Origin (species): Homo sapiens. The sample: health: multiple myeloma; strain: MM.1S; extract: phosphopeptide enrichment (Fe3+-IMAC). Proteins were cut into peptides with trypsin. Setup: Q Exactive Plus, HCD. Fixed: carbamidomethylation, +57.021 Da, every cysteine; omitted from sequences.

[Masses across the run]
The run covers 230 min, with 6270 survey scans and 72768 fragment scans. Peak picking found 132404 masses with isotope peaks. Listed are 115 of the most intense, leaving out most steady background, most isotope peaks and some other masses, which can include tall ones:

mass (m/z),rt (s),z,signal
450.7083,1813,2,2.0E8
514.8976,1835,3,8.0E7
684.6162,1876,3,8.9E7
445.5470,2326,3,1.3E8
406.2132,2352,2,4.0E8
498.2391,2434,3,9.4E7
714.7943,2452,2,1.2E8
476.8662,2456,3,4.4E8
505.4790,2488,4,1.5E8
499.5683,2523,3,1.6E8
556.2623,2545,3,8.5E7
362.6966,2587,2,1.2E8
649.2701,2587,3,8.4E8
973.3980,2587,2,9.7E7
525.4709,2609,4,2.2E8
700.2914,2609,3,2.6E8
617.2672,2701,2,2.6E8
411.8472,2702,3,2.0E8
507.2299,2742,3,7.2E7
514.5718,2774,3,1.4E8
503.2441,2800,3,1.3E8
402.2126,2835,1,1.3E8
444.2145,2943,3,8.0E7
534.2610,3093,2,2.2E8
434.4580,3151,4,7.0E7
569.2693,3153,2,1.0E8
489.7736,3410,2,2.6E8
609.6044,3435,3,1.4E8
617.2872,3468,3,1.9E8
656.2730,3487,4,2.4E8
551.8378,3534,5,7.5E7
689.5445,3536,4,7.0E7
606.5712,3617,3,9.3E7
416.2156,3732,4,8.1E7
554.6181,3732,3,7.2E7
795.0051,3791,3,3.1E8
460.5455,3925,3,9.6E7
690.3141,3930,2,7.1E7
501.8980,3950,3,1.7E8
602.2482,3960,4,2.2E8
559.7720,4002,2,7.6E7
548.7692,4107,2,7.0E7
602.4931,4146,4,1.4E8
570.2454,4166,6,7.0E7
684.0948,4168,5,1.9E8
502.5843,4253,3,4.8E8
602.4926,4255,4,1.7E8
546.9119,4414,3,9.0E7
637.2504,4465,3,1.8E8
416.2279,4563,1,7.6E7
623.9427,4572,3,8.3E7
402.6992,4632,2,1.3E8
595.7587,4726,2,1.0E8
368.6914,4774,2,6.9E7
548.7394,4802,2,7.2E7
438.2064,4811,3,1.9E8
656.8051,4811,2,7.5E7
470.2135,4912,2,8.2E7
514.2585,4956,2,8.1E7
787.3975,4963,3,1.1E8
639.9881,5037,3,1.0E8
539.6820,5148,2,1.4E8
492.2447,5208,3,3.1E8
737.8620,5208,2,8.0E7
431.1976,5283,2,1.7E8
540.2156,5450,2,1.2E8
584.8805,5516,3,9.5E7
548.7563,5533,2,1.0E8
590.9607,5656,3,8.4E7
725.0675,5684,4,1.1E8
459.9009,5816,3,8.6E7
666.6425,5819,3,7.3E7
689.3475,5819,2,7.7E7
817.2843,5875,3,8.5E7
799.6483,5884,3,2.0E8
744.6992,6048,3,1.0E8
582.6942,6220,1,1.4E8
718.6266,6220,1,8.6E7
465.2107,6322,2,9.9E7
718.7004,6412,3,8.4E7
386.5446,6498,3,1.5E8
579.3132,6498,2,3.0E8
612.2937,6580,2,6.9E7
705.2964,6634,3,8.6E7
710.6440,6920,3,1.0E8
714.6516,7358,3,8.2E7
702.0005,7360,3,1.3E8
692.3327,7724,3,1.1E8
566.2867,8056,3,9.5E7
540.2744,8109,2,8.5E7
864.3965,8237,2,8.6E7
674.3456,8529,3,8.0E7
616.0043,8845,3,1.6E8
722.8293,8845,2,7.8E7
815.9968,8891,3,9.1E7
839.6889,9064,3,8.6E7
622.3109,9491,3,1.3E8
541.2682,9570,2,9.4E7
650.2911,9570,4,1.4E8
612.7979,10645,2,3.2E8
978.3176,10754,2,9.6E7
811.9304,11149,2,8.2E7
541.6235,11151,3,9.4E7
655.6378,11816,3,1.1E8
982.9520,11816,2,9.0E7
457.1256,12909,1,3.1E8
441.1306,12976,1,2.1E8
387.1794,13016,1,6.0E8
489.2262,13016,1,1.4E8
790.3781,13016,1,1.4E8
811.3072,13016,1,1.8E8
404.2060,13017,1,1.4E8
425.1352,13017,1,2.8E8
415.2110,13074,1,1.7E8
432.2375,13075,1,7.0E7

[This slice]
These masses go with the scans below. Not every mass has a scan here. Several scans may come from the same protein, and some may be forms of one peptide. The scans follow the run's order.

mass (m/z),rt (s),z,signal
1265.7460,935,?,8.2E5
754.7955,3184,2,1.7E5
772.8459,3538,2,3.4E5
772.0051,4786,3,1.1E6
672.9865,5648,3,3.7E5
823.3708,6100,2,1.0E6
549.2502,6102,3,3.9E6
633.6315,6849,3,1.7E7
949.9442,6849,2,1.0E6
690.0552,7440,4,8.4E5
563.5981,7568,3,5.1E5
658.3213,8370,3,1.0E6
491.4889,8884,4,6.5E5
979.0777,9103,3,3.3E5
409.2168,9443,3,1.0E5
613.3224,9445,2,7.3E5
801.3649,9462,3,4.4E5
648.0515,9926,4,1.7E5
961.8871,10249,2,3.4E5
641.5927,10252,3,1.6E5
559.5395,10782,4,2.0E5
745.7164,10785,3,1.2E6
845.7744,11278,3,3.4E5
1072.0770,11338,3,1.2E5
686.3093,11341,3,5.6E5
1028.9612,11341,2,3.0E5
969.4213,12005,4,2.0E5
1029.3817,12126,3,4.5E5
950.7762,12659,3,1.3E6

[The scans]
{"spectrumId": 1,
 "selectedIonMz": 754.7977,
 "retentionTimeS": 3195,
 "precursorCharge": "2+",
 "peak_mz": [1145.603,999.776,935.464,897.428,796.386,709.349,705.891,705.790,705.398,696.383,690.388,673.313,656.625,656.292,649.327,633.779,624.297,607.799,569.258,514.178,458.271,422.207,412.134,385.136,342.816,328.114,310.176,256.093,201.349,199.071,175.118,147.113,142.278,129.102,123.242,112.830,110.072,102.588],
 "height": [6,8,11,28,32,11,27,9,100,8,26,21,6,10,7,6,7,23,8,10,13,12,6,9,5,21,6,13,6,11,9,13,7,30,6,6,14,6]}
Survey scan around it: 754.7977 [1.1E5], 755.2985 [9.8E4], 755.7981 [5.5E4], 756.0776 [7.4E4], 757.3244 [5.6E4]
Ranked matches:
* DAS[+79.9663]EETSTSVM[+15.9949]QK (98%)
From: Nonsense-mediated mRNA decay factor SMG9 (SMG9, Q9H0W8)
Peak assignments:
y(1) 147.113
y(3) 422.207
y(6) 709.349
y(7) 796.386
y(8) 897.428
y(1)-H2O 129.102
y(10)-H2O++ 569.258
b(3)-H3PO4 256.093
b(4)-H3PO4 385.136
b(5)-H3PO4 514.178

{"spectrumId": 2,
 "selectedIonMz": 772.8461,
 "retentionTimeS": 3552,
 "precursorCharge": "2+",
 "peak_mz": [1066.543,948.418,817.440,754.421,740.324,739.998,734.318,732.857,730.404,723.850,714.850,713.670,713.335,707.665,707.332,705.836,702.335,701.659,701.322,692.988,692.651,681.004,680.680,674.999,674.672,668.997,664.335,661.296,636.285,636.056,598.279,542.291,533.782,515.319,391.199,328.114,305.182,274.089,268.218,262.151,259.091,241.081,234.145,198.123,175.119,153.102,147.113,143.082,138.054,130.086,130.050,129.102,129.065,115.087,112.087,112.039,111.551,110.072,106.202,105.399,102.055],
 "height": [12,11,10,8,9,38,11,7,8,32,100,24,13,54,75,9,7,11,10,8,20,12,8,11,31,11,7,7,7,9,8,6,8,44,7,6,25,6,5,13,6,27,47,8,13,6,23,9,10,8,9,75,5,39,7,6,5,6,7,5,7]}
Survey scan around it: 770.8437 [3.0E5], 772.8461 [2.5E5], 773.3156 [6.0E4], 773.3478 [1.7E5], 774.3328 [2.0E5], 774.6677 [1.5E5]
Ranked matches:
* [+42.0106]-SESSS[+79.9663]KSSQPLASK (45%)
* [+42.0106]-SES[+79.9663]SSKSSQPLASK (20%)
* [+42.0106]-SESS[+79.9663]SKSSQPLASK (10%)
* [+42.0106]-S[+79.9663]ESSSKSSQPLASK (10%)
Same sequence; the site is what is uncertain.
From: High mobility group protein HMG-I/HMG-Y (HMGA1, P17096)
Peak assignments for the first candidate:
y(1) 147.113
y(2) 234.145
y(3) 305.182
y(5) 515.319
y(7) 730.404
y(8) 817.440
b(1) 130.050
b(2) 259.091
y(1)-H2O 129.102
y(1)-NH3 130.086
b(2)-H2O 241.081
b(3)-H2O 328.114
a(1) 102.055
p-H3PO4++ 723.850

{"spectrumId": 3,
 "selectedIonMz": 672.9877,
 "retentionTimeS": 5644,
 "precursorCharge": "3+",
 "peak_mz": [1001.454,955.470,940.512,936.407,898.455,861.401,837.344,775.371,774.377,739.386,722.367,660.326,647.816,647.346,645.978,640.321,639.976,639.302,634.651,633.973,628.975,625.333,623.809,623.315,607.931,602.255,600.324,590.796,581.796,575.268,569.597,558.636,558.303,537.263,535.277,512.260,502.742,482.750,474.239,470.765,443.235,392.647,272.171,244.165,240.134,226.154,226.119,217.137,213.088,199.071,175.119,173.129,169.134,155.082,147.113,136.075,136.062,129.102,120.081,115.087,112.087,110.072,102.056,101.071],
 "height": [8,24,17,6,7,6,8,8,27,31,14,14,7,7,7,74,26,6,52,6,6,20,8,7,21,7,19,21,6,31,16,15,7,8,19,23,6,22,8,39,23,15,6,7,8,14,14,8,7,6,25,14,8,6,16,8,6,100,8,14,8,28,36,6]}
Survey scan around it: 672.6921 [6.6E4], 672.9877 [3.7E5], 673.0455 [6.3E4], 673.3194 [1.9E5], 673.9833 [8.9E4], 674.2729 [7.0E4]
Ranked matches:
* RWKEPGSGGPQNLS[+79.9663]GPGGR (90%)
From: Nonsense-mediated mRNA decay factor SMG9 (SMG9, Q9H0W8)
Peak assignments:
y(1) 175.119
y(5) 443.235
b(4) 600.324
b(8) 898.455
b(9) 955.470
b(11)++ 590.796
b(12)++ 647.816
y(6)-H3PO4 512.260
y(8)-H3PO4 739.386
y(10)-H3PO4++ 482.750
y(15)-H3PO4++ 660.326
b(11)-H2O++ 581.796
b(12)-NH3++ 639.302
p-H3PO4+++ 640.321
immonium Q 101.071
immonium E 102.056
immonium R-NH3 112.087

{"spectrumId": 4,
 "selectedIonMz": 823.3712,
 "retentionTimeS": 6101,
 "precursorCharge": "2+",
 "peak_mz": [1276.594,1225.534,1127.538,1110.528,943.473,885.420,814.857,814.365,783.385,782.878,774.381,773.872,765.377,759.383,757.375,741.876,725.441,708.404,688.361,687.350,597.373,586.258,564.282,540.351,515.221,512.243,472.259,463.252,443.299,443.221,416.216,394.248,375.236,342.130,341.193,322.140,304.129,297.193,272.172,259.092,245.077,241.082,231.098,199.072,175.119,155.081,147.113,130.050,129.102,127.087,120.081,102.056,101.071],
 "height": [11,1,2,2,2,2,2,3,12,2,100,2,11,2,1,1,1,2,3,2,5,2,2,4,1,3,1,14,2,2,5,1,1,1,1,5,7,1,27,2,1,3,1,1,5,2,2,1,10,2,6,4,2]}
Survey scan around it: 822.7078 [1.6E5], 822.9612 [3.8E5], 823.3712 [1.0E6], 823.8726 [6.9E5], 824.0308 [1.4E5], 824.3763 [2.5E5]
Ranked matches:
* SSFVSDNSLNRS[+79.9663]PR (95%)
From: Ankyrin repeat domain-containing protein 12 (ANKRD12, Q6UB98)
Peak assignments:
y(1) 175.119
y(2) 272.172
y(8)++ 512.243
y(10) 1225.534
b(3) 322.140
y(3)-H3PO4 341.193
y(8)-H3PO4++ 463.252
y(10)-H3PO4++ 564.282
y(12)-H3PO4++ 687.350
b(3)-H2O 304.129
b(12)-H3PO4 1276.594
p-H3PO4++ 774.381
p-H2O++ 814.365
p-NH3++ 814.857
immonium F 120.081

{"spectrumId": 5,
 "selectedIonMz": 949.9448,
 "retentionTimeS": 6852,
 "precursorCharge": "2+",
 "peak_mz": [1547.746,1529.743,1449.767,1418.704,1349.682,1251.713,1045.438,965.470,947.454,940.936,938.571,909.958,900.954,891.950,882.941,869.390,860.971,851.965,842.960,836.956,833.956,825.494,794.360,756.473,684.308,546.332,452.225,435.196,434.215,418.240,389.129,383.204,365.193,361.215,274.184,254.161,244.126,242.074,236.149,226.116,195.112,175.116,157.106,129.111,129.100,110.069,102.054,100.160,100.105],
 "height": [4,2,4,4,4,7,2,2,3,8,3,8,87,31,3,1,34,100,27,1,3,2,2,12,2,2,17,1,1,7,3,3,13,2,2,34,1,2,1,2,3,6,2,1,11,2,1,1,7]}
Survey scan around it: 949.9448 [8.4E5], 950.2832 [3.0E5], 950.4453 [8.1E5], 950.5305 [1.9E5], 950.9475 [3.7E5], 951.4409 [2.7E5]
Ranked matches:
* RPES[+79.9663]PSEIS[+79.9663]PIKGSVR (98%)
From: Wings apart-like protein homolog (WAPL, Q7Z5K2)
Peak assignments:
y(1) 175.116
y(2) 274.184
y(3) 361.215
y(4) 418.240
y(5) 546.332
y(7) 756.473
y(12) 1349.682
b(2) 254.161
b(3) 383.204
y(8)-H3PO4 825.494
y(9)-H3PO4 938.571
y(12)-H3PO4 1251.713
y(13)-H3PO4 1418.704
y(14)-H3PO4 1547.746
b(2)-H2O 236.149
b(3)-H2O 365.193
b(4)-H3PO4 452.225
b(9)-H3PO4 1045.438
p-H3PO4++ 900.954
p-H2O++ 940.936
immonium E 102.054

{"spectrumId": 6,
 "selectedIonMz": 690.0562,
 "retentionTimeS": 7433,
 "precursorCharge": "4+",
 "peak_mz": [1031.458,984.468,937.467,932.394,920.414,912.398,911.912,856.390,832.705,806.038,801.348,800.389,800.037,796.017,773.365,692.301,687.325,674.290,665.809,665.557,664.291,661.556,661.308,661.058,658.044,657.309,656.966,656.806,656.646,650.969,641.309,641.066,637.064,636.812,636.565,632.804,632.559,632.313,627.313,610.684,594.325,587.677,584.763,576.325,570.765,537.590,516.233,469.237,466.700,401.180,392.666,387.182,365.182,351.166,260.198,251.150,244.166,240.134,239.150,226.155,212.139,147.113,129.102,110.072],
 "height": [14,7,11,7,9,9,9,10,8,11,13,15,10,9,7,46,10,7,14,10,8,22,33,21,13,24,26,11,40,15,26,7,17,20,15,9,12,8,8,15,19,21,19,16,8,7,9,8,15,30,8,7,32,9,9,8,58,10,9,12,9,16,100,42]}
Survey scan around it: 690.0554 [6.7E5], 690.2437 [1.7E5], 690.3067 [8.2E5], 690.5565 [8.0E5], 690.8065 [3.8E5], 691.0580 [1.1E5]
Ranked matches:
* KQDEYHMVHLVCTS[+79.9663]RTPPSS[+79.9663]PK (35%)
* KQDEYHMVHLVCT[+79.9663]SRTPPSS[+79.9663]PK (20%)
* KQDEYHMVHLVCTSRT[+79.9663]PPSS[+79.9663]PK (15%)
* KQDEYHMVHLVCTS[+79.9663]RTPPS[+79.9663]SPK (5%)
* something unlisted (25%)
Same sequence; the site is what is uncertain.
From: Homocysteine-responsive endoplasmic reticulum-resident ubiquitin-like domain member 2 protein (HERPUD2, Q9BSE4), if the peptide is right
Peak assignments for the first candidate:
y(1) 147.113
y(2) 244.166
y(6) 692.301
y(19)+++ 796.017
b(5) 664.291
b(6) 801.348
b(6)++ 401.180
b(7) 932.394
b(7)++ 466.700
b(8) 1031.458
b(8)++ 516.233
b(9)++ 584.763
b(10)++ 641.309
y(1)-H2O 129.102
y(2)-H2O 226.155
y(6)-H3PO4 594.325
y(6)-H2O 674.290
b(2)-H2O 239.150
b(2)-NH3 240.134
b(6)-NH3++ 392.666
b(16)-H3PO4++ 984.468
p-H3PO4++++ 665.557
immonium H 110.072
p-H3PO4++++ isotope 665.809

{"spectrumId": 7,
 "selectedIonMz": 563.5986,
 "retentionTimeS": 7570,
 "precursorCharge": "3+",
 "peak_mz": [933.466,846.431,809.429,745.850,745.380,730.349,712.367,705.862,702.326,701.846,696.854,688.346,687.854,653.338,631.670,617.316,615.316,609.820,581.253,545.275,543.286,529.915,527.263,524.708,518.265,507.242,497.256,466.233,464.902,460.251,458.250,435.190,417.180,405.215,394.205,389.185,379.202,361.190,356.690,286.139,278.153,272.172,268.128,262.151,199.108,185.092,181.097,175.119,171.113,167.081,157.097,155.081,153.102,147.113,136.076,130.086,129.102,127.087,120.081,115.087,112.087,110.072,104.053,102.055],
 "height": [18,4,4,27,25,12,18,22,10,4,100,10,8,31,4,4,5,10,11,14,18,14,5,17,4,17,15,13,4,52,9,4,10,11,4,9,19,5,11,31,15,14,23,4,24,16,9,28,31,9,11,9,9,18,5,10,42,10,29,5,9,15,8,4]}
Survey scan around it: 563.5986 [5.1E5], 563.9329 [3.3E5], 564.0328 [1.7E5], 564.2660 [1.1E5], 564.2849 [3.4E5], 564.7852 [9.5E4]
Ranked matches:
* TPSSFRQPFT[+79.9663]PTSR (99%)
From: Nuclear pore complex protein Nup107 (NUP107, P57740)
Peak assignments:
y(1) 175.119
y(2) 262.151
y(4) 460.251
y(11)++ 702.326
y(12)++ 745.850
y(13)+++ 529.915
b(2) 199.108
b(3) 286.139
y(5)-H3PO4 543.286
y(7)-H3PO4++ 394.205
y(10)-H3PO4++ 609.820
y(11)-H3PO4++ 653.338
y(12)-H3PO4++ 696.854
y(13)-H3PO4++ 745.380
b(2)-H2O 181.097
b(3)-H2O 268.128
a(2) 171.113
int PS-CO 157.097
int PS-H2O 167.081
int PS 185.092
immonium R-NH3 112.087
immonium F 120.081

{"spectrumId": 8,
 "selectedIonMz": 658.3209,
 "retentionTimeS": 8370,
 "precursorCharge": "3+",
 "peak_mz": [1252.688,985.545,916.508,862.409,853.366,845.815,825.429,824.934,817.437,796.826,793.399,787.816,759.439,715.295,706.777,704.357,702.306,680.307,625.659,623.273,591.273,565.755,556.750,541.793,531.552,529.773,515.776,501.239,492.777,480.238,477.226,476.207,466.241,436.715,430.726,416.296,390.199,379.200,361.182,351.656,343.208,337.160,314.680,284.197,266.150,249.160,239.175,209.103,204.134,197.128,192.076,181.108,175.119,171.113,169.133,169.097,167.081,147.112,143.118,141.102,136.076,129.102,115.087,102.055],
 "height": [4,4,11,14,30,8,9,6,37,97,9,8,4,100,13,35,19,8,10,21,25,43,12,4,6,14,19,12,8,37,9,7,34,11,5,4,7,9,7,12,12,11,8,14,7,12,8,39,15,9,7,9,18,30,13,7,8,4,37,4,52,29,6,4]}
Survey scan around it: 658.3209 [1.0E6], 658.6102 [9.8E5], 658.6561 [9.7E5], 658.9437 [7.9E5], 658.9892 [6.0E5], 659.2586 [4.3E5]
Ranked matches:
* AHQGTGAGIS[+79.9663]PVILNSGEGK (99%)
From: mRNA-decapping enzyme 1B (DCP1B, Q8IZD4)
Peak assignments:
y(1) 147.112
y(2) 204.134
y(4) 390.199
y(5) 477.226
y(6) 591.273
y(7) 704.357
y(8) 817.437
y(9) 916.508
b(2) 209.103
b(3) 337.160
b(8) 680.307
b(9) 793.399
y(1)-H2O 129.102
y(11)-H3PO4++ 541.793
y(13)-H3PO4 1252.688
b(10)-H3PO4 862.409
b(11)-H3PO4++ 480.238
b(12)-H3PO4++ 529.773
a(2) 181.108
p-H3PO4+++ 625.659
immonium E 102.055

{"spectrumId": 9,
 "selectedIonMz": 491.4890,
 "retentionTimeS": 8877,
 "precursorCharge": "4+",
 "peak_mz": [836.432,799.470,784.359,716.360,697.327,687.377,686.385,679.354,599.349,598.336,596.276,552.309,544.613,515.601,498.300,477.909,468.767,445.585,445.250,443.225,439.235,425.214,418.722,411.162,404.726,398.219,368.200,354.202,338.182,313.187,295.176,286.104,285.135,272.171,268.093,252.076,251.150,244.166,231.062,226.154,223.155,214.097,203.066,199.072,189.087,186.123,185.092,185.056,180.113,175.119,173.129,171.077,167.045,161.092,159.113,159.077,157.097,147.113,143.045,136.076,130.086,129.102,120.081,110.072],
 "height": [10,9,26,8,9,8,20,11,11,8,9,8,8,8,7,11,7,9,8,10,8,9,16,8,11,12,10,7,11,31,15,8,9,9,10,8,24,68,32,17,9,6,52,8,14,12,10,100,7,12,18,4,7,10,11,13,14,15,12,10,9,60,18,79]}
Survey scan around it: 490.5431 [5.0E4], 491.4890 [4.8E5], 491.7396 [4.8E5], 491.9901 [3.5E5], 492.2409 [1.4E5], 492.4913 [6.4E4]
Ranked matches:
* DDTSLHLFHISTGKS[+79.9663]PK (99%)
From: Ankyrin repeat domain-containing protein 12 (ANKRD12, Q6UB98)
Peak assignments:
y(1) 147.113
y(2) 244.166
y(3) 411.162
y(5) 596.276
y(6) 697.327
y(7) 784.359
y(12)++ 716.360
y(12)+++ 477.909
y(13)+++ 515.601
y(14)+++ 544.613
b(2) 231.062
y(1)-H2O 129.102
y(1)-NH3 130.086
y(2)-H2O 226.154
y(3)-H3PO4 313.187
y(3)-H3PO4++ 157.097
y(5)-H3PO4 498.300
y(6)-H3PO4 599.349
y(7)-H3PO4 686.385
y(8)-H3PO4 799.470
y(9)-H3PO4++ 468.767
a(2) 203.066
int TG 159.077
int TS-CO 161.092
int TS-H2O 171.077
int GK 186.123
int TS 189.087
int LH-CO 223.155
int LH 251.150
int FH 285.135
int SLH 338.182
int HLF 398.219
immonium H 110.072
immonium F 120.081

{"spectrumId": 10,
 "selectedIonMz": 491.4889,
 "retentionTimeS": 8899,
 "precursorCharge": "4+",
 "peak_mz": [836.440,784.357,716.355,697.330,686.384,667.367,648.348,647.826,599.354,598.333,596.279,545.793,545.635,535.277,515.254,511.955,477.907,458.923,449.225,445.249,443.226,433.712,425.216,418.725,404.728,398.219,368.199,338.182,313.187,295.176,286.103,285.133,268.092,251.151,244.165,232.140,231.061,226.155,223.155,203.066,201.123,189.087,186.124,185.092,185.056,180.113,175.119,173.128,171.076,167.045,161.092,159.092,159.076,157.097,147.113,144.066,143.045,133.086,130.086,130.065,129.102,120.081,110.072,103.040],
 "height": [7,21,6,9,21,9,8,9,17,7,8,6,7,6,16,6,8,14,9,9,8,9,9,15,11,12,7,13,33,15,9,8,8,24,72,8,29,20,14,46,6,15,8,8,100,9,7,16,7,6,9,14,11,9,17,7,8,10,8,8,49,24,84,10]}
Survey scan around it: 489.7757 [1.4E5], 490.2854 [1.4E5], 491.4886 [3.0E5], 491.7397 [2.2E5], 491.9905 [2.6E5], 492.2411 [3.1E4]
The same precursor as scan 9 and at about the same time. Shared peaks include that scan's b(2), y(1), y(2), y(5), y(6), y(7), y(12)++ and y(12)+++.
Ranked matches:
* DDTSLHLFHISTGKS[+79.9663]PK (99%)
From: Ankyrin repeat domain-containing protein 12 (ANKRD12, Q6UB98)
Peak assignments:
y(1) 147.113
y(2) 244.165
y(5) 596.279
y(6) 697.330
y(7) 784.357
y(8)++ 449.225
y(11)++ 647.826
y(12)++ 716.355
y(12)+++ 477.907
b(2) 231.061
y(1)-H2O 129.102
y(1)-NH3 130.086
y(2)-H2O 226.155
y(3)-H3PO4 313.187
y(3)-H3PO4++ 157.097
y(6)-H3PO4 599.354
y(7)-H3PO4 686.384
y(12)-H3PO4++ 667.367
a(2) 203.066
int TG 159.076
int TS-CO 161.092
int TS-H2O 171.076
int SL-CO 173.128
int GK 186.124
int TS 189.087
int SL 201.123
int LH-CO 223.155
int LH 251.151
int FH 285.133
int SLH 338.182
int HLF 398.219
int HLFH 535.277
immonium H 110.072
immonium F 120.081

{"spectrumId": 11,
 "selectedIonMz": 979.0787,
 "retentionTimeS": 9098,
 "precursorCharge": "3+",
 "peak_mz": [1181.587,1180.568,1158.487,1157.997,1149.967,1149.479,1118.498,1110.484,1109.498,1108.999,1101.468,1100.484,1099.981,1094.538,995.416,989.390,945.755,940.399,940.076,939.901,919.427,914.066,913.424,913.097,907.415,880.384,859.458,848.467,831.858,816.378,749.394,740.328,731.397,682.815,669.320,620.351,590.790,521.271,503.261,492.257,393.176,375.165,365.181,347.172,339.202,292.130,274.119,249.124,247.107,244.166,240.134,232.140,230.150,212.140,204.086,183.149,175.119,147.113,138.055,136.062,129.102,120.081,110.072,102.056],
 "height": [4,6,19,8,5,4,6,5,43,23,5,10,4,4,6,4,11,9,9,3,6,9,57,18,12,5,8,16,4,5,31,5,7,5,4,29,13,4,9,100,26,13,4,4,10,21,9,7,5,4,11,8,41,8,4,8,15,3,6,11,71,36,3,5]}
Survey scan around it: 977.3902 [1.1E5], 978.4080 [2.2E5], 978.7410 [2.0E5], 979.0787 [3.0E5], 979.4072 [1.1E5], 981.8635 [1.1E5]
Ranked matches:
* SGFTKPIQSENS[+79.9663]DS[+79.9663]DSNMVEKPYGR isolated at M+2 (50%)
* SGFTKPIQS[+79.9663]ENSDS[+79.9663]DSNMVEKPYGR isolated at M+2 (45%)
Same sequence; the site is what is uncertain.
From: Ankyrin repeat domain-containing protein 12 (ANKRD12, Q6UB98)
Peak assignments for the first candidate:
y(1) 175.119
y(2) 232.140
y(4) 492.257
y(5) 620.351
y(6) 749.394
y(7) 848.467
y(10) 1180.568
y(10)++ 590.790
b(3) 292.130
b(4) 393.176
b(5) 521.271
b(8) 859.458
y(12)-H3PO4++ 682.815
y(13)-H3PO4++ 740.328
y(20)-H3PO4++ 1157.997
b(3)-H2O 274.119
b(4)-H2O 375.165
b(5)-H2O 503.261
a(4) 365.181
p-H3PO4+++ 945.755
int TK-H2O 212.140
int TK 230.150
int FT 249.124
int PIQ 339.202
int PIQSEN 669.320
immonium E 102.056
immonium F 120.081

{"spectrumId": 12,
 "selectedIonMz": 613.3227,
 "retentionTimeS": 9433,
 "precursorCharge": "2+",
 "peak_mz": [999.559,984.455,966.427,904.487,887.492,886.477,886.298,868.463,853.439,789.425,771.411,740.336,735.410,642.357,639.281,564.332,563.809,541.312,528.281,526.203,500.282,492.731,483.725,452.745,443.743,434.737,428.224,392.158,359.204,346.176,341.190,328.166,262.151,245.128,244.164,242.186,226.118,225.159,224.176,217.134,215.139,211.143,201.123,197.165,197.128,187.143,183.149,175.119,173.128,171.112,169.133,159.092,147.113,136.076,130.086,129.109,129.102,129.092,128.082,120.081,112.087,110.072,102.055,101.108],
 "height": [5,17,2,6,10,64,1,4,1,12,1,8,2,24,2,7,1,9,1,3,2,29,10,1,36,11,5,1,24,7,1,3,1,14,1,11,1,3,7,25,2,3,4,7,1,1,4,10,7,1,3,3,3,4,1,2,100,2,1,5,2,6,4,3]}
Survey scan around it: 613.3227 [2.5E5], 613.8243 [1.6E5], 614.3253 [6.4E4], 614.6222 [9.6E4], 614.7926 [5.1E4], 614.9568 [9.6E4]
Ranked matches:
* KLPFTIS[+79.9663]PSR (99%)
From: Ankyrin repeat domain-containing protein 12 (ANKRD12, Q6UB98)
Peak assignments:
y(1) 175.119
y(2) 262.151
y(3) 359.204
y(4) 526.203
y(5) 639.281
y(6) 740.336
y(8) 984.455
y(8)++ 492.731
b(2) 242.186
y(3)-H2O 341.190
y(4)-H3PO4 428.224
y(5)-H3PO4 541.312
y(6)-H3PO4 642.357
y(7)-H3PO4 789.425
y(8)-H3PO4 886.477
y(8)-H3PO4++ 443.743
y(8)-H2O++ 483.725
y(9)-H3PO4 999.559
y(9)-H3PO4++ 500.282
b(2)-H2O 224.176
b(2)-NH3 225.159
a(1) 101.108
p-H3PO4++ 564.332
int LP-CO 183.149
int TI-CO 187.143
int TI-H2O 197.128
int LP 211.143
int TI 215.139
int PF-CO 217.134
int PF 245.128
int PFT-H2O 328.166
int PFT 346.176
immonium R-NH3 112.087
immonium F 120.081

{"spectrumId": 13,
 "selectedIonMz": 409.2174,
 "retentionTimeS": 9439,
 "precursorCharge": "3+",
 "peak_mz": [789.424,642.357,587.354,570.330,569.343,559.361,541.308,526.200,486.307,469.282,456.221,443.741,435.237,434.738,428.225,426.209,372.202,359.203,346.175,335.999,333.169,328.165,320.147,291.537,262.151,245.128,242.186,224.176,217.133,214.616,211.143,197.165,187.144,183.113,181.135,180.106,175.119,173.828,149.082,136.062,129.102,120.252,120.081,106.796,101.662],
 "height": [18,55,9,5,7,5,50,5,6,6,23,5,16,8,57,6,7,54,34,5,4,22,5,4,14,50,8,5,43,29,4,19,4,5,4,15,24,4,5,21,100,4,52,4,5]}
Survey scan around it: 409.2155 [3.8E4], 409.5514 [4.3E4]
The same neutral mass as scan 12, at another charge and at about the same time. The peaks in common include that scan's b(2), y(1), y(2), y(3) and y(4).
Ranked matches:
* KLPFTIS[+79.9663]PSR (99%)
From: Ankyrin repeat domain-containing protein 12 (ANKRD12, Q6UB98)
Peak assignments:
y(1) 175.119
y(2) 262.151
y(3) 359.203
y(3)++ 180.106
y(4) 526.200
y(5)++ 320.147
b(2) 242.186
b(4) 486.307
b(5) 587.354
y(4)-H3PO4 428.225
y(4)-H3PO4++ 214.616
y(5)-H3PO4 541.308
y(6)-H3PO4 642.357
y(7)-H3PO4 789.424
y(8)-H3PO4++ 443.741
b(2)-H2O 224.176
b(4)-NH3 469.282
b(5)-H2O 569.343
b(5)-NH3 570.330
a(5) 559.361
int LP 211.143
int PF-CO 217.133
int PF 245.128
int PFT-H2O 328.165
int PFT 346.175
immonium F 120.081

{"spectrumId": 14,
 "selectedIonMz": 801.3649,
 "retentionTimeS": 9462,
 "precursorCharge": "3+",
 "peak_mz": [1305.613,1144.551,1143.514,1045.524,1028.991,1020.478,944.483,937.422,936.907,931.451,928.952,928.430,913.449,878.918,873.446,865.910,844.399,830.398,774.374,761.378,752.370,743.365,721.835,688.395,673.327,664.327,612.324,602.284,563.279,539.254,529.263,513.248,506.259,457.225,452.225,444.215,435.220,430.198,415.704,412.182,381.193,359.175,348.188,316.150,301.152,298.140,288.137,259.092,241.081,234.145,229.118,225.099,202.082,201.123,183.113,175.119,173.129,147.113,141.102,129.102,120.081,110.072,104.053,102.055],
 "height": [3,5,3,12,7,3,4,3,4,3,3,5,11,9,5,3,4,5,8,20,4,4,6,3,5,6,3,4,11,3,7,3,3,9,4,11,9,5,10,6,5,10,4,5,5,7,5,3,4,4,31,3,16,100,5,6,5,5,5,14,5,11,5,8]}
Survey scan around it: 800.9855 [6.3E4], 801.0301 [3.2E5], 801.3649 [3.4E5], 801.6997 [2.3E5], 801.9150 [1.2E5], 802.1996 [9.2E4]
Ranked matches:
* DLSNVSNIHSSFATS[+79.9663]PTGASNSK isolated at M+1 (95%)
From: Ankyrin repeat domain-containing protein 12 (ANKRD12, Q6UB98)
Peak assignments:
y(1) 147.113
y(2) 234.145
y(3) 348.188
y(4) 435.220
y(5) 506.259
y(6) 563.279
y(7) 664.327
y(8) 761.378
y(8)++ 381.193
y(18)++ 936.907
y(22)++ 1143.514
b(2) 229.118
b(3) 316.150
b(4) 430.198
b(5) 529.263
y(1)-H2O 129.102
y(8)-H2O 743.365
y(9)-H3PO4 830.398
y(9)-H3PO4++ 415.704
y(10)-H3PO4 931.451
y(17)-H3PO4++ 844.399
b(3)-H2O 298.140
b(4)-H2O 412.182
a(2) 201.123
int SN 202.082
int HS 225.099
int SNV 301.152
int SNIH 452.225
immonium H 110.072
immonium F 120.081

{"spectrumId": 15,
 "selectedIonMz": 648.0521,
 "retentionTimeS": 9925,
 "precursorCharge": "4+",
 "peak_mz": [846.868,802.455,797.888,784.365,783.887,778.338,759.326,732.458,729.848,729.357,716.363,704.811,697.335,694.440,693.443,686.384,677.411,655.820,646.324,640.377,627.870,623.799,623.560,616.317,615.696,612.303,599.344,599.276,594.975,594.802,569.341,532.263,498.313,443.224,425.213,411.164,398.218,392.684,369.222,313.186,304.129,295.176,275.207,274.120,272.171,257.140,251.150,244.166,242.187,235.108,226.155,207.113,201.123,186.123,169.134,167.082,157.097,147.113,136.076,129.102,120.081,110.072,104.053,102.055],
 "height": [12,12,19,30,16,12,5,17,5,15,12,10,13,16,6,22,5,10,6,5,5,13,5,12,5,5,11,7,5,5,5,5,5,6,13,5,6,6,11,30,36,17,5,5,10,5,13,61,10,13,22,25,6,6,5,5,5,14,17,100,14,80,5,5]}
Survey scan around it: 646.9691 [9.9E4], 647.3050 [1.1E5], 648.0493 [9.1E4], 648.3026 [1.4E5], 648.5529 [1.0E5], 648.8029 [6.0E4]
Relative to scan 9, the neutral mass is about 626.25 Da heavier. Shared peaks include that scan's y(1), y(2), y(3), y(6), y(7) and y(12)++.
Ranked matches:
* SFS[+79.9663]PKDDTSLHLFHISTGKS[+79.9663]PK (95%)
From: Ankyrin repeat domain-containing protein 12 (ANKRD12, Q6UB98)
Peak assignments:
y(1) 147.113
y(2) 244.166
y(3) 411.164
y(6) 697.335
y(7) 784.365
y(7)++ 392.684
y(12)++ 716.363
b(2) 235.108
b(12)++ 704.811
b(13)++ 778.338
b(14)++ 846.868
y(1)-H2O 129.102
y(2)-H2O 226.155
y(3)-H3PO4 313.186
y(3)-H3PO4++ 157.097
y(7)-H3PO4 686.384
b(3)-H3PO4 304.129
b(7)-H3PO4 759.326
b(11)-H3PO4++ 599.276
b(12)-H3PO4++ 655.820
b(13)-H3PO4++ 729.357
b(14)-H3PO4++ 797.888
a(2) 207.113
p-H3PO4++++ 623.560
int GK 186.123
int SL 201.123
int LH 251.150
int HLF 398.218
immonium H 110.072
immonium F 120.081

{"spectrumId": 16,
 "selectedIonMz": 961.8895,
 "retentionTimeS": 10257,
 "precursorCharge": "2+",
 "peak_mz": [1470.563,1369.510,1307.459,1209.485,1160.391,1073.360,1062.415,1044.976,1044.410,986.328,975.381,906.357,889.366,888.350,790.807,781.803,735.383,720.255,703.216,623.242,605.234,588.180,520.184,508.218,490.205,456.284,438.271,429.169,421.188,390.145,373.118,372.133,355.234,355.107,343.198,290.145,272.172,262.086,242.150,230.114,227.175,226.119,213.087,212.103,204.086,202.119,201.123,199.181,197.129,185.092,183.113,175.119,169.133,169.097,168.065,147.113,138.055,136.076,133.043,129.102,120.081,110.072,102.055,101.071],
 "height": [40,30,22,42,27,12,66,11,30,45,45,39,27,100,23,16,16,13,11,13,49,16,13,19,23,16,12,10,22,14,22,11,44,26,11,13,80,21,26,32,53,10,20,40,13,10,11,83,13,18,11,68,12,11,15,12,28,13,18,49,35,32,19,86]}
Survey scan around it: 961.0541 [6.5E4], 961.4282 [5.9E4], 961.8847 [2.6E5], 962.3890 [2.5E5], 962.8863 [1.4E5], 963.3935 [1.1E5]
Ranked matches:
* LLQTCFSSPADDS[+79.9663]MDR (99%)
From: Hsp70-binding protein 1 (HSPBP1, Q9NZL4)
Peak assignments:
y(1) 175.119
y(2) 290.145
y(3) 421.188
y(4) 588.180
y(5) 703.216
y(8) 986.328
y(9) 1073.360
y(10) 1160.391
y(11) 1307.459
b(2) 227.175
b(3) 355.234
b(4) 456.284
y(4)-H3PO4 490.205
y(5)-H3PO4 605.234
y(6)-H3PO4 720.255
y(8)-H3PO4 888.350
y(9)-H3PO4 975.381
y(10)-H3PO4 1062.415
y(11)-H3PO4 1209.485
y(12)-H3PO4 1369.510
y(13)-H3PO4 1470.563
b(4)-H2O 438.271
a(2) 199.181
int PA 169.097
int SP 185.092
int QT-CO 202.119
int QT-H2O 212.103
int QT 230.114
int LQ 242.150
int TC 262.086
int LQT 343.198
int QTC-H2O 372.133
int QTC 390.145
immonium Q 101.071
immonium F 120.081
immonium C(cam) 133.043

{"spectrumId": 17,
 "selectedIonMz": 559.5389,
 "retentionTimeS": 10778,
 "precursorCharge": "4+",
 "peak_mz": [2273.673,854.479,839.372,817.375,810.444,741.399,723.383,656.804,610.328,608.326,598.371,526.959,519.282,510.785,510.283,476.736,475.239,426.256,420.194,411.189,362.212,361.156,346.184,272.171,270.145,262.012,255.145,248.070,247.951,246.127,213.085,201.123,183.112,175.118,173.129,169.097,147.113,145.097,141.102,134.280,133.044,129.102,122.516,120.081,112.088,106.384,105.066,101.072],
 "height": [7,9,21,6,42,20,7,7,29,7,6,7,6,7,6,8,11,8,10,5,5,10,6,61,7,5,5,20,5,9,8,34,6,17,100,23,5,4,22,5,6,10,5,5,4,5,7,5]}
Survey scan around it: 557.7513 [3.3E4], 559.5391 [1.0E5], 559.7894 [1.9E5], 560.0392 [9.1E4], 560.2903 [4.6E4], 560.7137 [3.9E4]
Ranked matches:
* SLLRQPDISCILGTGGKS[+79.9663]PR (85%)
* SLLRQPDISCILGT[+79.9663]GGKSPR (5%)
Same sequence; the site is what is uncertain.
From: Nuclear pore complex protein Nup107 (NUP107, P57740)
Peak assignments for the first candidate:
y(1) 175.118
y(2) 272.171
y(8) 839.372
y(8)++ 420.194
y(9)++ 476.736
y(12)++ 656.804
b(2) 201.123
b(5) 598.371
b(7) 810.444
y(2)-NH3 255.145
y(8)-H3PO4 741.399
y(8)-H2O++ 411.189
y(9)-H3PO4 854.479
b(2)-H2O 183.112
a(2) 173.129
int PD 213.085
int SC 248.070
int ISC 361.156
immonium Q 101.072
immonium C(cam) 133.044

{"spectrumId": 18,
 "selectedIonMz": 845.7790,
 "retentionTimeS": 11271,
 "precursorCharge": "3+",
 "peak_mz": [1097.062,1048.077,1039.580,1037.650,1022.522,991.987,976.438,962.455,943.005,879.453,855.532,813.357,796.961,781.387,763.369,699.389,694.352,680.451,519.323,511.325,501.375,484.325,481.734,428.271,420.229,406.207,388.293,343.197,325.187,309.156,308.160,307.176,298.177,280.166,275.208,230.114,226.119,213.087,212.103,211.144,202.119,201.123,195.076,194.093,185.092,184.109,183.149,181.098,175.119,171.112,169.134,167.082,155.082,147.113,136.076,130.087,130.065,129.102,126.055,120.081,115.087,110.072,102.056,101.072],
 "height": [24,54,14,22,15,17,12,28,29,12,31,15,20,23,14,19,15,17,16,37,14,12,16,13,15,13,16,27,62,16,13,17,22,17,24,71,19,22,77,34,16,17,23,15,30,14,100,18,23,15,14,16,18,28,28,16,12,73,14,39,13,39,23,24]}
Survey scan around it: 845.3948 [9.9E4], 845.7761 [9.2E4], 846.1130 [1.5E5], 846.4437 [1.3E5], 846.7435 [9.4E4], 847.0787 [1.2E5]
Ranked matches:
* QTLPISGSQTGSSGVIS[+79.9663]PQELLKK (90%)
From: mRNA-decapping enzyme 1B (DCP1B, Q8IZD4)
Peak assignments:
y(1) 147.113
y(2) 275.208
y(3) 388.293
y(4) 501.375
y(7) 855.532
y(7)++ 428.271
y(8) 1022.522
y(19)++ 991.987
y(21)++ 1097.062
b(2) 230.114
b(3) 343.197
y(1)-H2O 129.102
y(1)-NH3 130.087
y(9)-H3PO4++ 519.323
y(19)-H3PO4++ 943.005
y(21)-H3PO4++ 1048.077
b(2)-H2O 212.103
b(2)-NH3 213.087
b(3)-H2O 325.187
a(1) 101.072
a(2) 202.119
int PIS-H2O 280.166
int PIS 298.177
immonium E 102.056

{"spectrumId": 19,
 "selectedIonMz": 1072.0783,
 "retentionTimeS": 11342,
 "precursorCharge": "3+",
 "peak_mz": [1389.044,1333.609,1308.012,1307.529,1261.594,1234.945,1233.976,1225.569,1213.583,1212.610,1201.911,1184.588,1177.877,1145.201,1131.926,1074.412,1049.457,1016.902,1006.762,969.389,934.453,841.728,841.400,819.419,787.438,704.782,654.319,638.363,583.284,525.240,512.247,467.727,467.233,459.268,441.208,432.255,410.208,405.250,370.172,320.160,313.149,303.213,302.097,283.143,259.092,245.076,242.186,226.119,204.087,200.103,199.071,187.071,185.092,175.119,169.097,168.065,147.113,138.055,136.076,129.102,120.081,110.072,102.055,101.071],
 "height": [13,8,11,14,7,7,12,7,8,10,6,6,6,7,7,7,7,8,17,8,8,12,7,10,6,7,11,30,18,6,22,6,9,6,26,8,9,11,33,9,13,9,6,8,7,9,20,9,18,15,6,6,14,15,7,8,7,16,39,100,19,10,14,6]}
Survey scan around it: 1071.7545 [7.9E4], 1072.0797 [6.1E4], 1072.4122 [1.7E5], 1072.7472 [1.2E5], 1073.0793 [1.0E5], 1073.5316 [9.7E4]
Ranked matches:
* IKYFGFDDLS[+79.9663]ES[+79.9663]EDDEDDDCQVERK (80%)
* IKY[+79.9663]FGFDDLSES[+79.9663]EDDEDDDCQVERK (5%)
* IKY[+79.9663]FGFDDLS[+79.9663]ESEDDEDDDCQVERK (5%)
Same sequence; the site is what is uncertain.
From: Wings apart-like protein homolog (WAPL, Q7Z5K2)
Peak assignments for the first candidate:
y(1) 147.113
y(2) 303.213
y(3) 432.255
y(6) 819.419
y(6)++ 410.208
y(7) 934.453
y(7)++ 467.727
y(8) 1049.457
y(8)++ 525.240
y(11)++ 704.782
b(2) 242.186
b(3) 405.250
y(1)-H2O 129.102
immonium Q 101.071
immonium E 102.055
immonium F 120.081
immonium Y 136.076

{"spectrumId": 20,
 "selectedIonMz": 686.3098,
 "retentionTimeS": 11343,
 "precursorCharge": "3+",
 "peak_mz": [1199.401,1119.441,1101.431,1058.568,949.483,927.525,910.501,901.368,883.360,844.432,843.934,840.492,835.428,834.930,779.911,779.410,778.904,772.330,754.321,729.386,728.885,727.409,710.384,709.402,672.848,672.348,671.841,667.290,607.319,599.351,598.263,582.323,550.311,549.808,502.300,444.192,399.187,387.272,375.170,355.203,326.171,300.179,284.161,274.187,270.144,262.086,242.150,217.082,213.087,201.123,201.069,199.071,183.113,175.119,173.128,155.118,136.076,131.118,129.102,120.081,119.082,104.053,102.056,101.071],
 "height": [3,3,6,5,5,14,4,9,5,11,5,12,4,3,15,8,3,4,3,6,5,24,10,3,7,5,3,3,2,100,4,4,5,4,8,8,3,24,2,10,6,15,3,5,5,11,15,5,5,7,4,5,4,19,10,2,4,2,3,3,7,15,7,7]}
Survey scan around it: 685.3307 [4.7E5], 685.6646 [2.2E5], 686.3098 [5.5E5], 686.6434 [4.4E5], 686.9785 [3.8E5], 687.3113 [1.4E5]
Ranked matches:
* TCLS[+79.9663]PGSSEMSLQPDLVR (85%)
* TCLSPGS[+79.9663]SEMSLQPDLVR (5%)
* TCLSPGSS[+79.9663]EMSLQPDLVR (5%)
Same sequence; the site is what is uncertain.
From: Ankyrin repeat domain-containing protein 12 (ANKRD12, Q6UB98)
Peak assignments for the first candidate:
y(1) 175.119
y(2) 274.187
y(3) 387.272
y(4) 502.300
y(5) 599.351
y(5)++ 300.179
y(6) 727.409
y(7) 840.492
y(8) 927.525
y(9) 1058.568
b(2) 262.086
b(3) 375.170
y(5)-NH3 582.323
y(6)-H2O 709.402
y(6)-NH3 710.384
y(6)-H2O++ 355.203
y(8)-NH3 910.501
b(4)-H3PO4 444.192
b(6)-H3PO4 598.263
b(8)-H3PO4 772.330
b(9)-H3PO4 901.368
b(11)-H3PO4 1119.441
b(11)-H2O 1199.401
int SL-CO 173.128
int SL-H2O 183.113
int SE-H2O 199.071
int SL 201.123
int PD 213.087
int SE 217.082
int LQ 242.150
int PDL 326.171
immonium Q 101.071
immonium E 102.056
immonium M 104.053

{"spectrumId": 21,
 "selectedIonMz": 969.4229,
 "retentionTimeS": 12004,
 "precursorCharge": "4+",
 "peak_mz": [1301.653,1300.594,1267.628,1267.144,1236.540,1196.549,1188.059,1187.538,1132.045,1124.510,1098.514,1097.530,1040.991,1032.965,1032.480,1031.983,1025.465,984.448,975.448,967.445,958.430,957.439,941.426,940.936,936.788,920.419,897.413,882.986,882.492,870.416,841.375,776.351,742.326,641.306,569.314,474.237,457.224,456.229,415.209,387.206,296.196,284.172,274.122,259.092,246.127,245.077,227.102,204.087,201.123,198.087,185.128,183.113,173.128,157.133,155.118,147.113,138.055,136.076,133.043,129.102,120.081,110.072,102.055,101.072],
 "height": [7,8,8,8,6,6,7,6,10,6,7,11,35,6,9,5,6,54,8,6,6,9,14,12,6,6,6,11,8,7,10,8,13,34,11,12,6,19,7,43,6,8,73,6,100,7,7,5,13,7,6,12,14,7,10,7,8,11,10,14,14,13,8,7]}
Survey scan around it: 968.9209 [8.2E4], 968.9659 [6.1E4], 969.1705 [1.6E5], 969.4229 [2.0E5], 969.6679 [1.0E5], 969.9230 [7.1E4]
Ranked matches:
* CLLSIEDEES[+79.9663]QQS[+79.9663]ILSSLENHSQQSTQPEMHK isolated at M+2 (90%)
From: Ankyrin repeat domain-containing protein 12 (ANKRD12, Q6UB98)
Peak assignments:
y(1) 147.113
y(2) 284.172
y(3) 415.209
y(5) 641.306
y(7) 870.416
y(8) 957.439
y(11) 1300.594
y(13)++ 776.351
y(15)++ 897.413
y(16)++ 940.936
y(17)++ 984.448
y(18)++ 1040.991
y(19)++ 1097.530
b(2) 274.122
b(3) 387.206
b(4) 474.237
y(1)-H2O 129.102
y(10)-NH3 1196.549
y(17)-H2O++ 975.448
y(18)-H2O++ 1031.983
y(18)-NH3++ 1032.480
y(20)-H3PO4++ 1132.045
y(21)-NH3++ 1236.540
b(4)-H2O 456.229
b(5)-H2O 569.314
a(1) 133.043
a(2) 246.127
int LS-CO 173.128
int LS-H2O 183.113
int LS 201.123
int PE 227.102
int ED 245.077
int EE 259.092
immonium Q 101.072
immonium E 102.055
immonium H 110.072

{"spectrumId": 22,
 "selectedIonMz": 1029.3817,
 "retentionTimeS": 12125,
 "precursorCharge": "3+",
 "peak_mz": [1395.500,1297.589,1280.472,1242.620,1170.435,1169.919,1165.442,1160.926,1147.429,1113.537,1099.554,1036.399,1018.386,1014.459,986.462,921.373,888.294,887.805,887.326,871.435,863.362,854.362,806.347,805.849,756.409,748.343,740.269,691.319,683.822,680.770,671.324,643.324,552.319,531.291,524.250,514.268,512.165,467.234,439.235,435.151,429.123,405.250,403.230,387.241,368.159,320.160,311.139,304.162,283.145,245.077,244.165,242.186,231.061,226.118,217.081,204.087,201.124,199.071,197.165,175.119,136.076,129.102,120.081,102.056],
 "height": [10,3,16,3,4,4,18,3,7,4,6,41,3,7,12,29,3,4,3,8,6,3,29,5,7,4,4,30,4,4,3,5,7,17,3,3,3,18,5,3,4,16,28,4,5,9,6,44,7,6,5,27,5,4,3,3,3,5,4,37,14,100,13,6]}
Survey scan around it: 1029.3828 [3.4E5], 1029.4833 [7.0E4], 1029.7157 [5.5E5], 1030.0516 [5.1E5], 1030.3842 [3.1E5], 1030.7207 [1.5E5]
Ranked matches:
* IKYFGFDDLS[+79.9663]ES[+79.9663]EDDEDDDCQVER (99%)
From: Wings apart-like protein homolog (WAPL, Q7Z5K2)
Peak assignments:
y(1) 175.119
y(2) 304.162
y(3) 403.230
y(4) 531.291
y(5) 691.319
y(6) 806.347
y(7) 921.373
y(8) 1036.399
y(9) 1165.442
y(10) 1280.472
y(11) 1395.500
b(2) 242.186
b(3) 405.250
b(4) 552.319
b(6) 756.409
b(7) 871.435
b(8) 986.462
b(9) 1099.554
y(4)-NH3 514.268
y(8)-H2O 1018.386
y(9)-H2O 1147.429
b(3)-H2O 387.241
int ED-CO 217.081
int DD 231.061
int ED 245.077
int YF-CO 283.145
int YF 311.139
int YFG 368.159
int GFDD 435.151
int KYF 439.235
immonium E 102.056
immonium F 120.081
immonium Y 136.076

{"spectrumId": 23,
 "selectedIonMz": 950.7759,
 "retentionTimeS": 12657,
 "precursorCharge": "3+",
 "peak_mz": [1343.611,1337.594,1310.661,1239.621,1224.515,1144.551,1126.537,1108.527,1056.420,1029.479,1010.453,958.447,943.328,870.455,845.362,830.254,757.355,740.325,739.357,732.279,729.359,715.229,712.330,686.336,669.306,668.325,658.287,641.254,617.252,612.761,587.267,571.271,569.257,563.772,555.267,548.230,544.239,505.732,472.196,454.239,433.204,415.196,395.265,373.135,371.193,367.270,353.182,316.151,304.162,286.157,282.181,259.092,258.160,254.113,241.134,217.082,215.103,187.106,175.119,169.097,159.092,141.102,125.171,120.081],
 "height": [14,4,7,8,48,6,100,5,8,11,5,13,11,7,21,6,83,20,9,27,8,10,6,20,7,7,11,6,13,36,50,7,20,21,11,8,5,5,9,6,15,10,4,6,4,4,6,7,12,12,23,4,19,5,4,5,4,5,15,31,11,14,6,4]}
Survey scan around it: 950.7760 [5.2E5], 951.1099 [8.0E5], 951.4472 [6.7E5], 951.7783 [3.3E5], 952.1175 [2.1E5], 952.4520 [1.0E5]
Ranked matches:
* WVEENVPSSVTDVALPALLDS[+79.9663]DEER (99%)
From: Transmembrane protein 87A (TMEM87A, Q8NBN3)
Peak assignments:
y(1) 175.119
y(2) 304.162
y(3) 433.204
y(4) 548.230
y(5) 715.229
y(6) 830.254
y(7) 943.328
y(8) 1056.420
y(10) 1224.515
y(10)++ 612.761
y(11) 1337.594
y(11)++ 669.306
b(2) 286.157
b(3) 415.196
b(4) 544.239
b(5) 658.287
b(6) 757.355
b(12) 1343.611
y(5)-H3PO4 617.252
y(6)-H3PO4 732.279
y(7)-H3PO4 845.362
y(8)-H3PO4 958.447
y(9)-H3PO4 1029.479
y(10)-H3PO4 1126.537
y(10)-H3PO4++ 563.772
y(11)-H3PO4 1239.621
y(12)-H3PO4 1310.661
b(5)-NH3 641.254
b(6)-NH3 740.325
b(9)-H2O 1010.453
a(2) 258.160
a(6) 729.359
int PA-CO 141.102
int PA 169.097
int SV 187.106
int DV 215.103
int TD 217.082
int EE 259.092
int ALP 282.181
int VTD 316.151
int VPSS 371.193
int EEN 373.135
int LPAL 395.265
int PSSVTD 587.267
immonium W 159.092

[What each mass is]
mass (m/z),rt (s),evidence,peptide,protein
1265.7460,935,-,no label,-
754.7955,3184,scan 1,DAS[+79.9663]EETSTSVM[+15.9949]QK,SMG9
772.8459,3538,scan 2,[+42.0106]-SESSS[+79.9663]KSSQPLASK (site uncertain),HMGA1
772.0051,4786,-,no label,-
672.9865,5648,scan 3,RWKEPGSGGPQNLS[+79.9663]GPGGR,SMG9
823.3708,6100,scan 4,SSFVSDNSLNRS[+79.9663]PR,ANKRD12
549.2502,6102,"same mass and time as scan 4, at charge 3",SSFVSDNSLNRS[+79.9663]PR,ANKRD12
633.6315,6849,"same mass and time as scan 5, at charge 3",RPES[+79.9663]PSEIS[+79.9663]PIKGSVR,WAPL
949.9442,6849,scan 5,RPES[+79.9663]PSEIS[+79.9663]PIKGSVR,WAPL
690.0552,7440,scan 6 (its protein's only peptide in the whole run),KQDEYHMVHLVCTS[+79.9663]RTPPSS[+79.9663]PK (only a guess),"HERPUD2, if the peptide is right (rests on one peptide)"
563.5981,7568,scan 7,TPSSFRQPFT[+79.9663]PTSR,NUP107
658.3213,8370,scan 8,AHQGTGAGIS[+79.9663]PVILNSGEGK,DCP1B
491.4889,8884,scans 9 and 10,DDTSLHLFHISTGKS[+79.9663]PK,ANKRD12
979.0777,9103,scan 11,SGFTKPIQSENS[+79.9663]DS[+79.9663]DSNMVEKPYGR isolated at M+2 (site uncertain),ANKRD12
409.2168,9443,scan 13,KLPFTIS[+79.9663]PSR,ANKRD12
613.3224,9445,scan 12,KLPFTIS[+79.9663]PSR,ANKRD12
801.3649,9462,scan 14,DLSNVSNIHSSFATS[+79.9663]PTGASNSK isolated at M+1,ANKRD12
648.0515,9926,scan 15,SFS[+79.9663]PKDDTSLHLFHISTGKS[+79.9663]PK,ANKRD12
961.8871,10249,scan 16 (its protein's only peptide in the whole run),LLQTCFSSPADDS[+79.9663]MDR,HSPBP1 (rests on one peptide)
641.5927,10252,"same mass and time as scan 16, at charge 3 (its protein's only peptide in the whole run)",LLQTCFSSPADDS[+79.9663]MDR,HSPBP1 (rests on one peptide)
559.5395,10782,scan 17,SLLRQPDISCILGTGGKS[+79.9663]PR (site uncertain),NUP107
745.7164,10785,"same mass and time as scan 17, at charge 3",SLLRQPDISCILGTGGKS[+79.9663]PR (site uncertain),NUP107
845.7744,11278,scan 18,QTLPISGSQTGSSGVIS[+79.9663]PQELLKK,DCP1B
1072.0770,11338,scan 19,IKYFGFDDLS[+79.9663]ES[+79.9663]EDDEDDDCQVERK (site uncertain),WAPL
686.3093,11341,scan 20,TCLS[+79.9663]PGSSEMSLQPDLVR (site uncertain),ANKRD12
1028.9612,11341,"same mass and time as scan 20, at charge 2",TCLS[+79.9663]PGSSEMSLQPDLVR (site uncertain),ANKRD12
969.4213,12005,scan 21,CLLSIEDEES[+79.9663]QQS[+79.9663]ILSSLENHSQQSTQPEMHK isolated at M+2,ANKRD12
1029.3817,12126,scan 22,IKYFGFDDLS[+79.9663]ES[+79.9663]EDDEDDDCQVER,WAPL
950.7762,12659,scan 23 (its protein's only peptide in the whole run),WVEENVPSSVTDVALPALLDS[+79.9663]DEER,TMEM87A (rests on one peptide)

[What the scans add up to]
- Scans 1 and 3: 2 peptides of Nonsense-mediated mRNA decay factor SMG9 (SMG9, Q9H0W8). These scans cover residues 19-37 and 51-63 of its 520 residues.
- Scans 4, 9, 10, 11, 12, 13, 14, 15, 20 and 21: 8 peptides of Ankyrin repeat domain-containing protein 12 (ANKRD12, Q6UB98). These scans cover residues 4-28, 61-70, 524-545, 565-582, 1178-1191, 1358-1380 and 1678-1709 of its 2062 residues.
- Scans 5, 19 and 22: 3 peptides of Wings apart-like protein homolog (WAPL, Q7Z5K2). These scans cover residues 218-233 and 450-474 of its 1190 residues.
- Scans 7 and 17: 2 peptides of Nuclear pore complex protein Nup107 (NUP107, P57740). These scans cover residues 55-88 of its 925 residues.
- Scans 8 and 18: 2 peptides of mRNA-decapping enzyme 1B (DCP1B, Q8IZD4). These scans cover residues 138-157 and 432-455 of its 617 residues.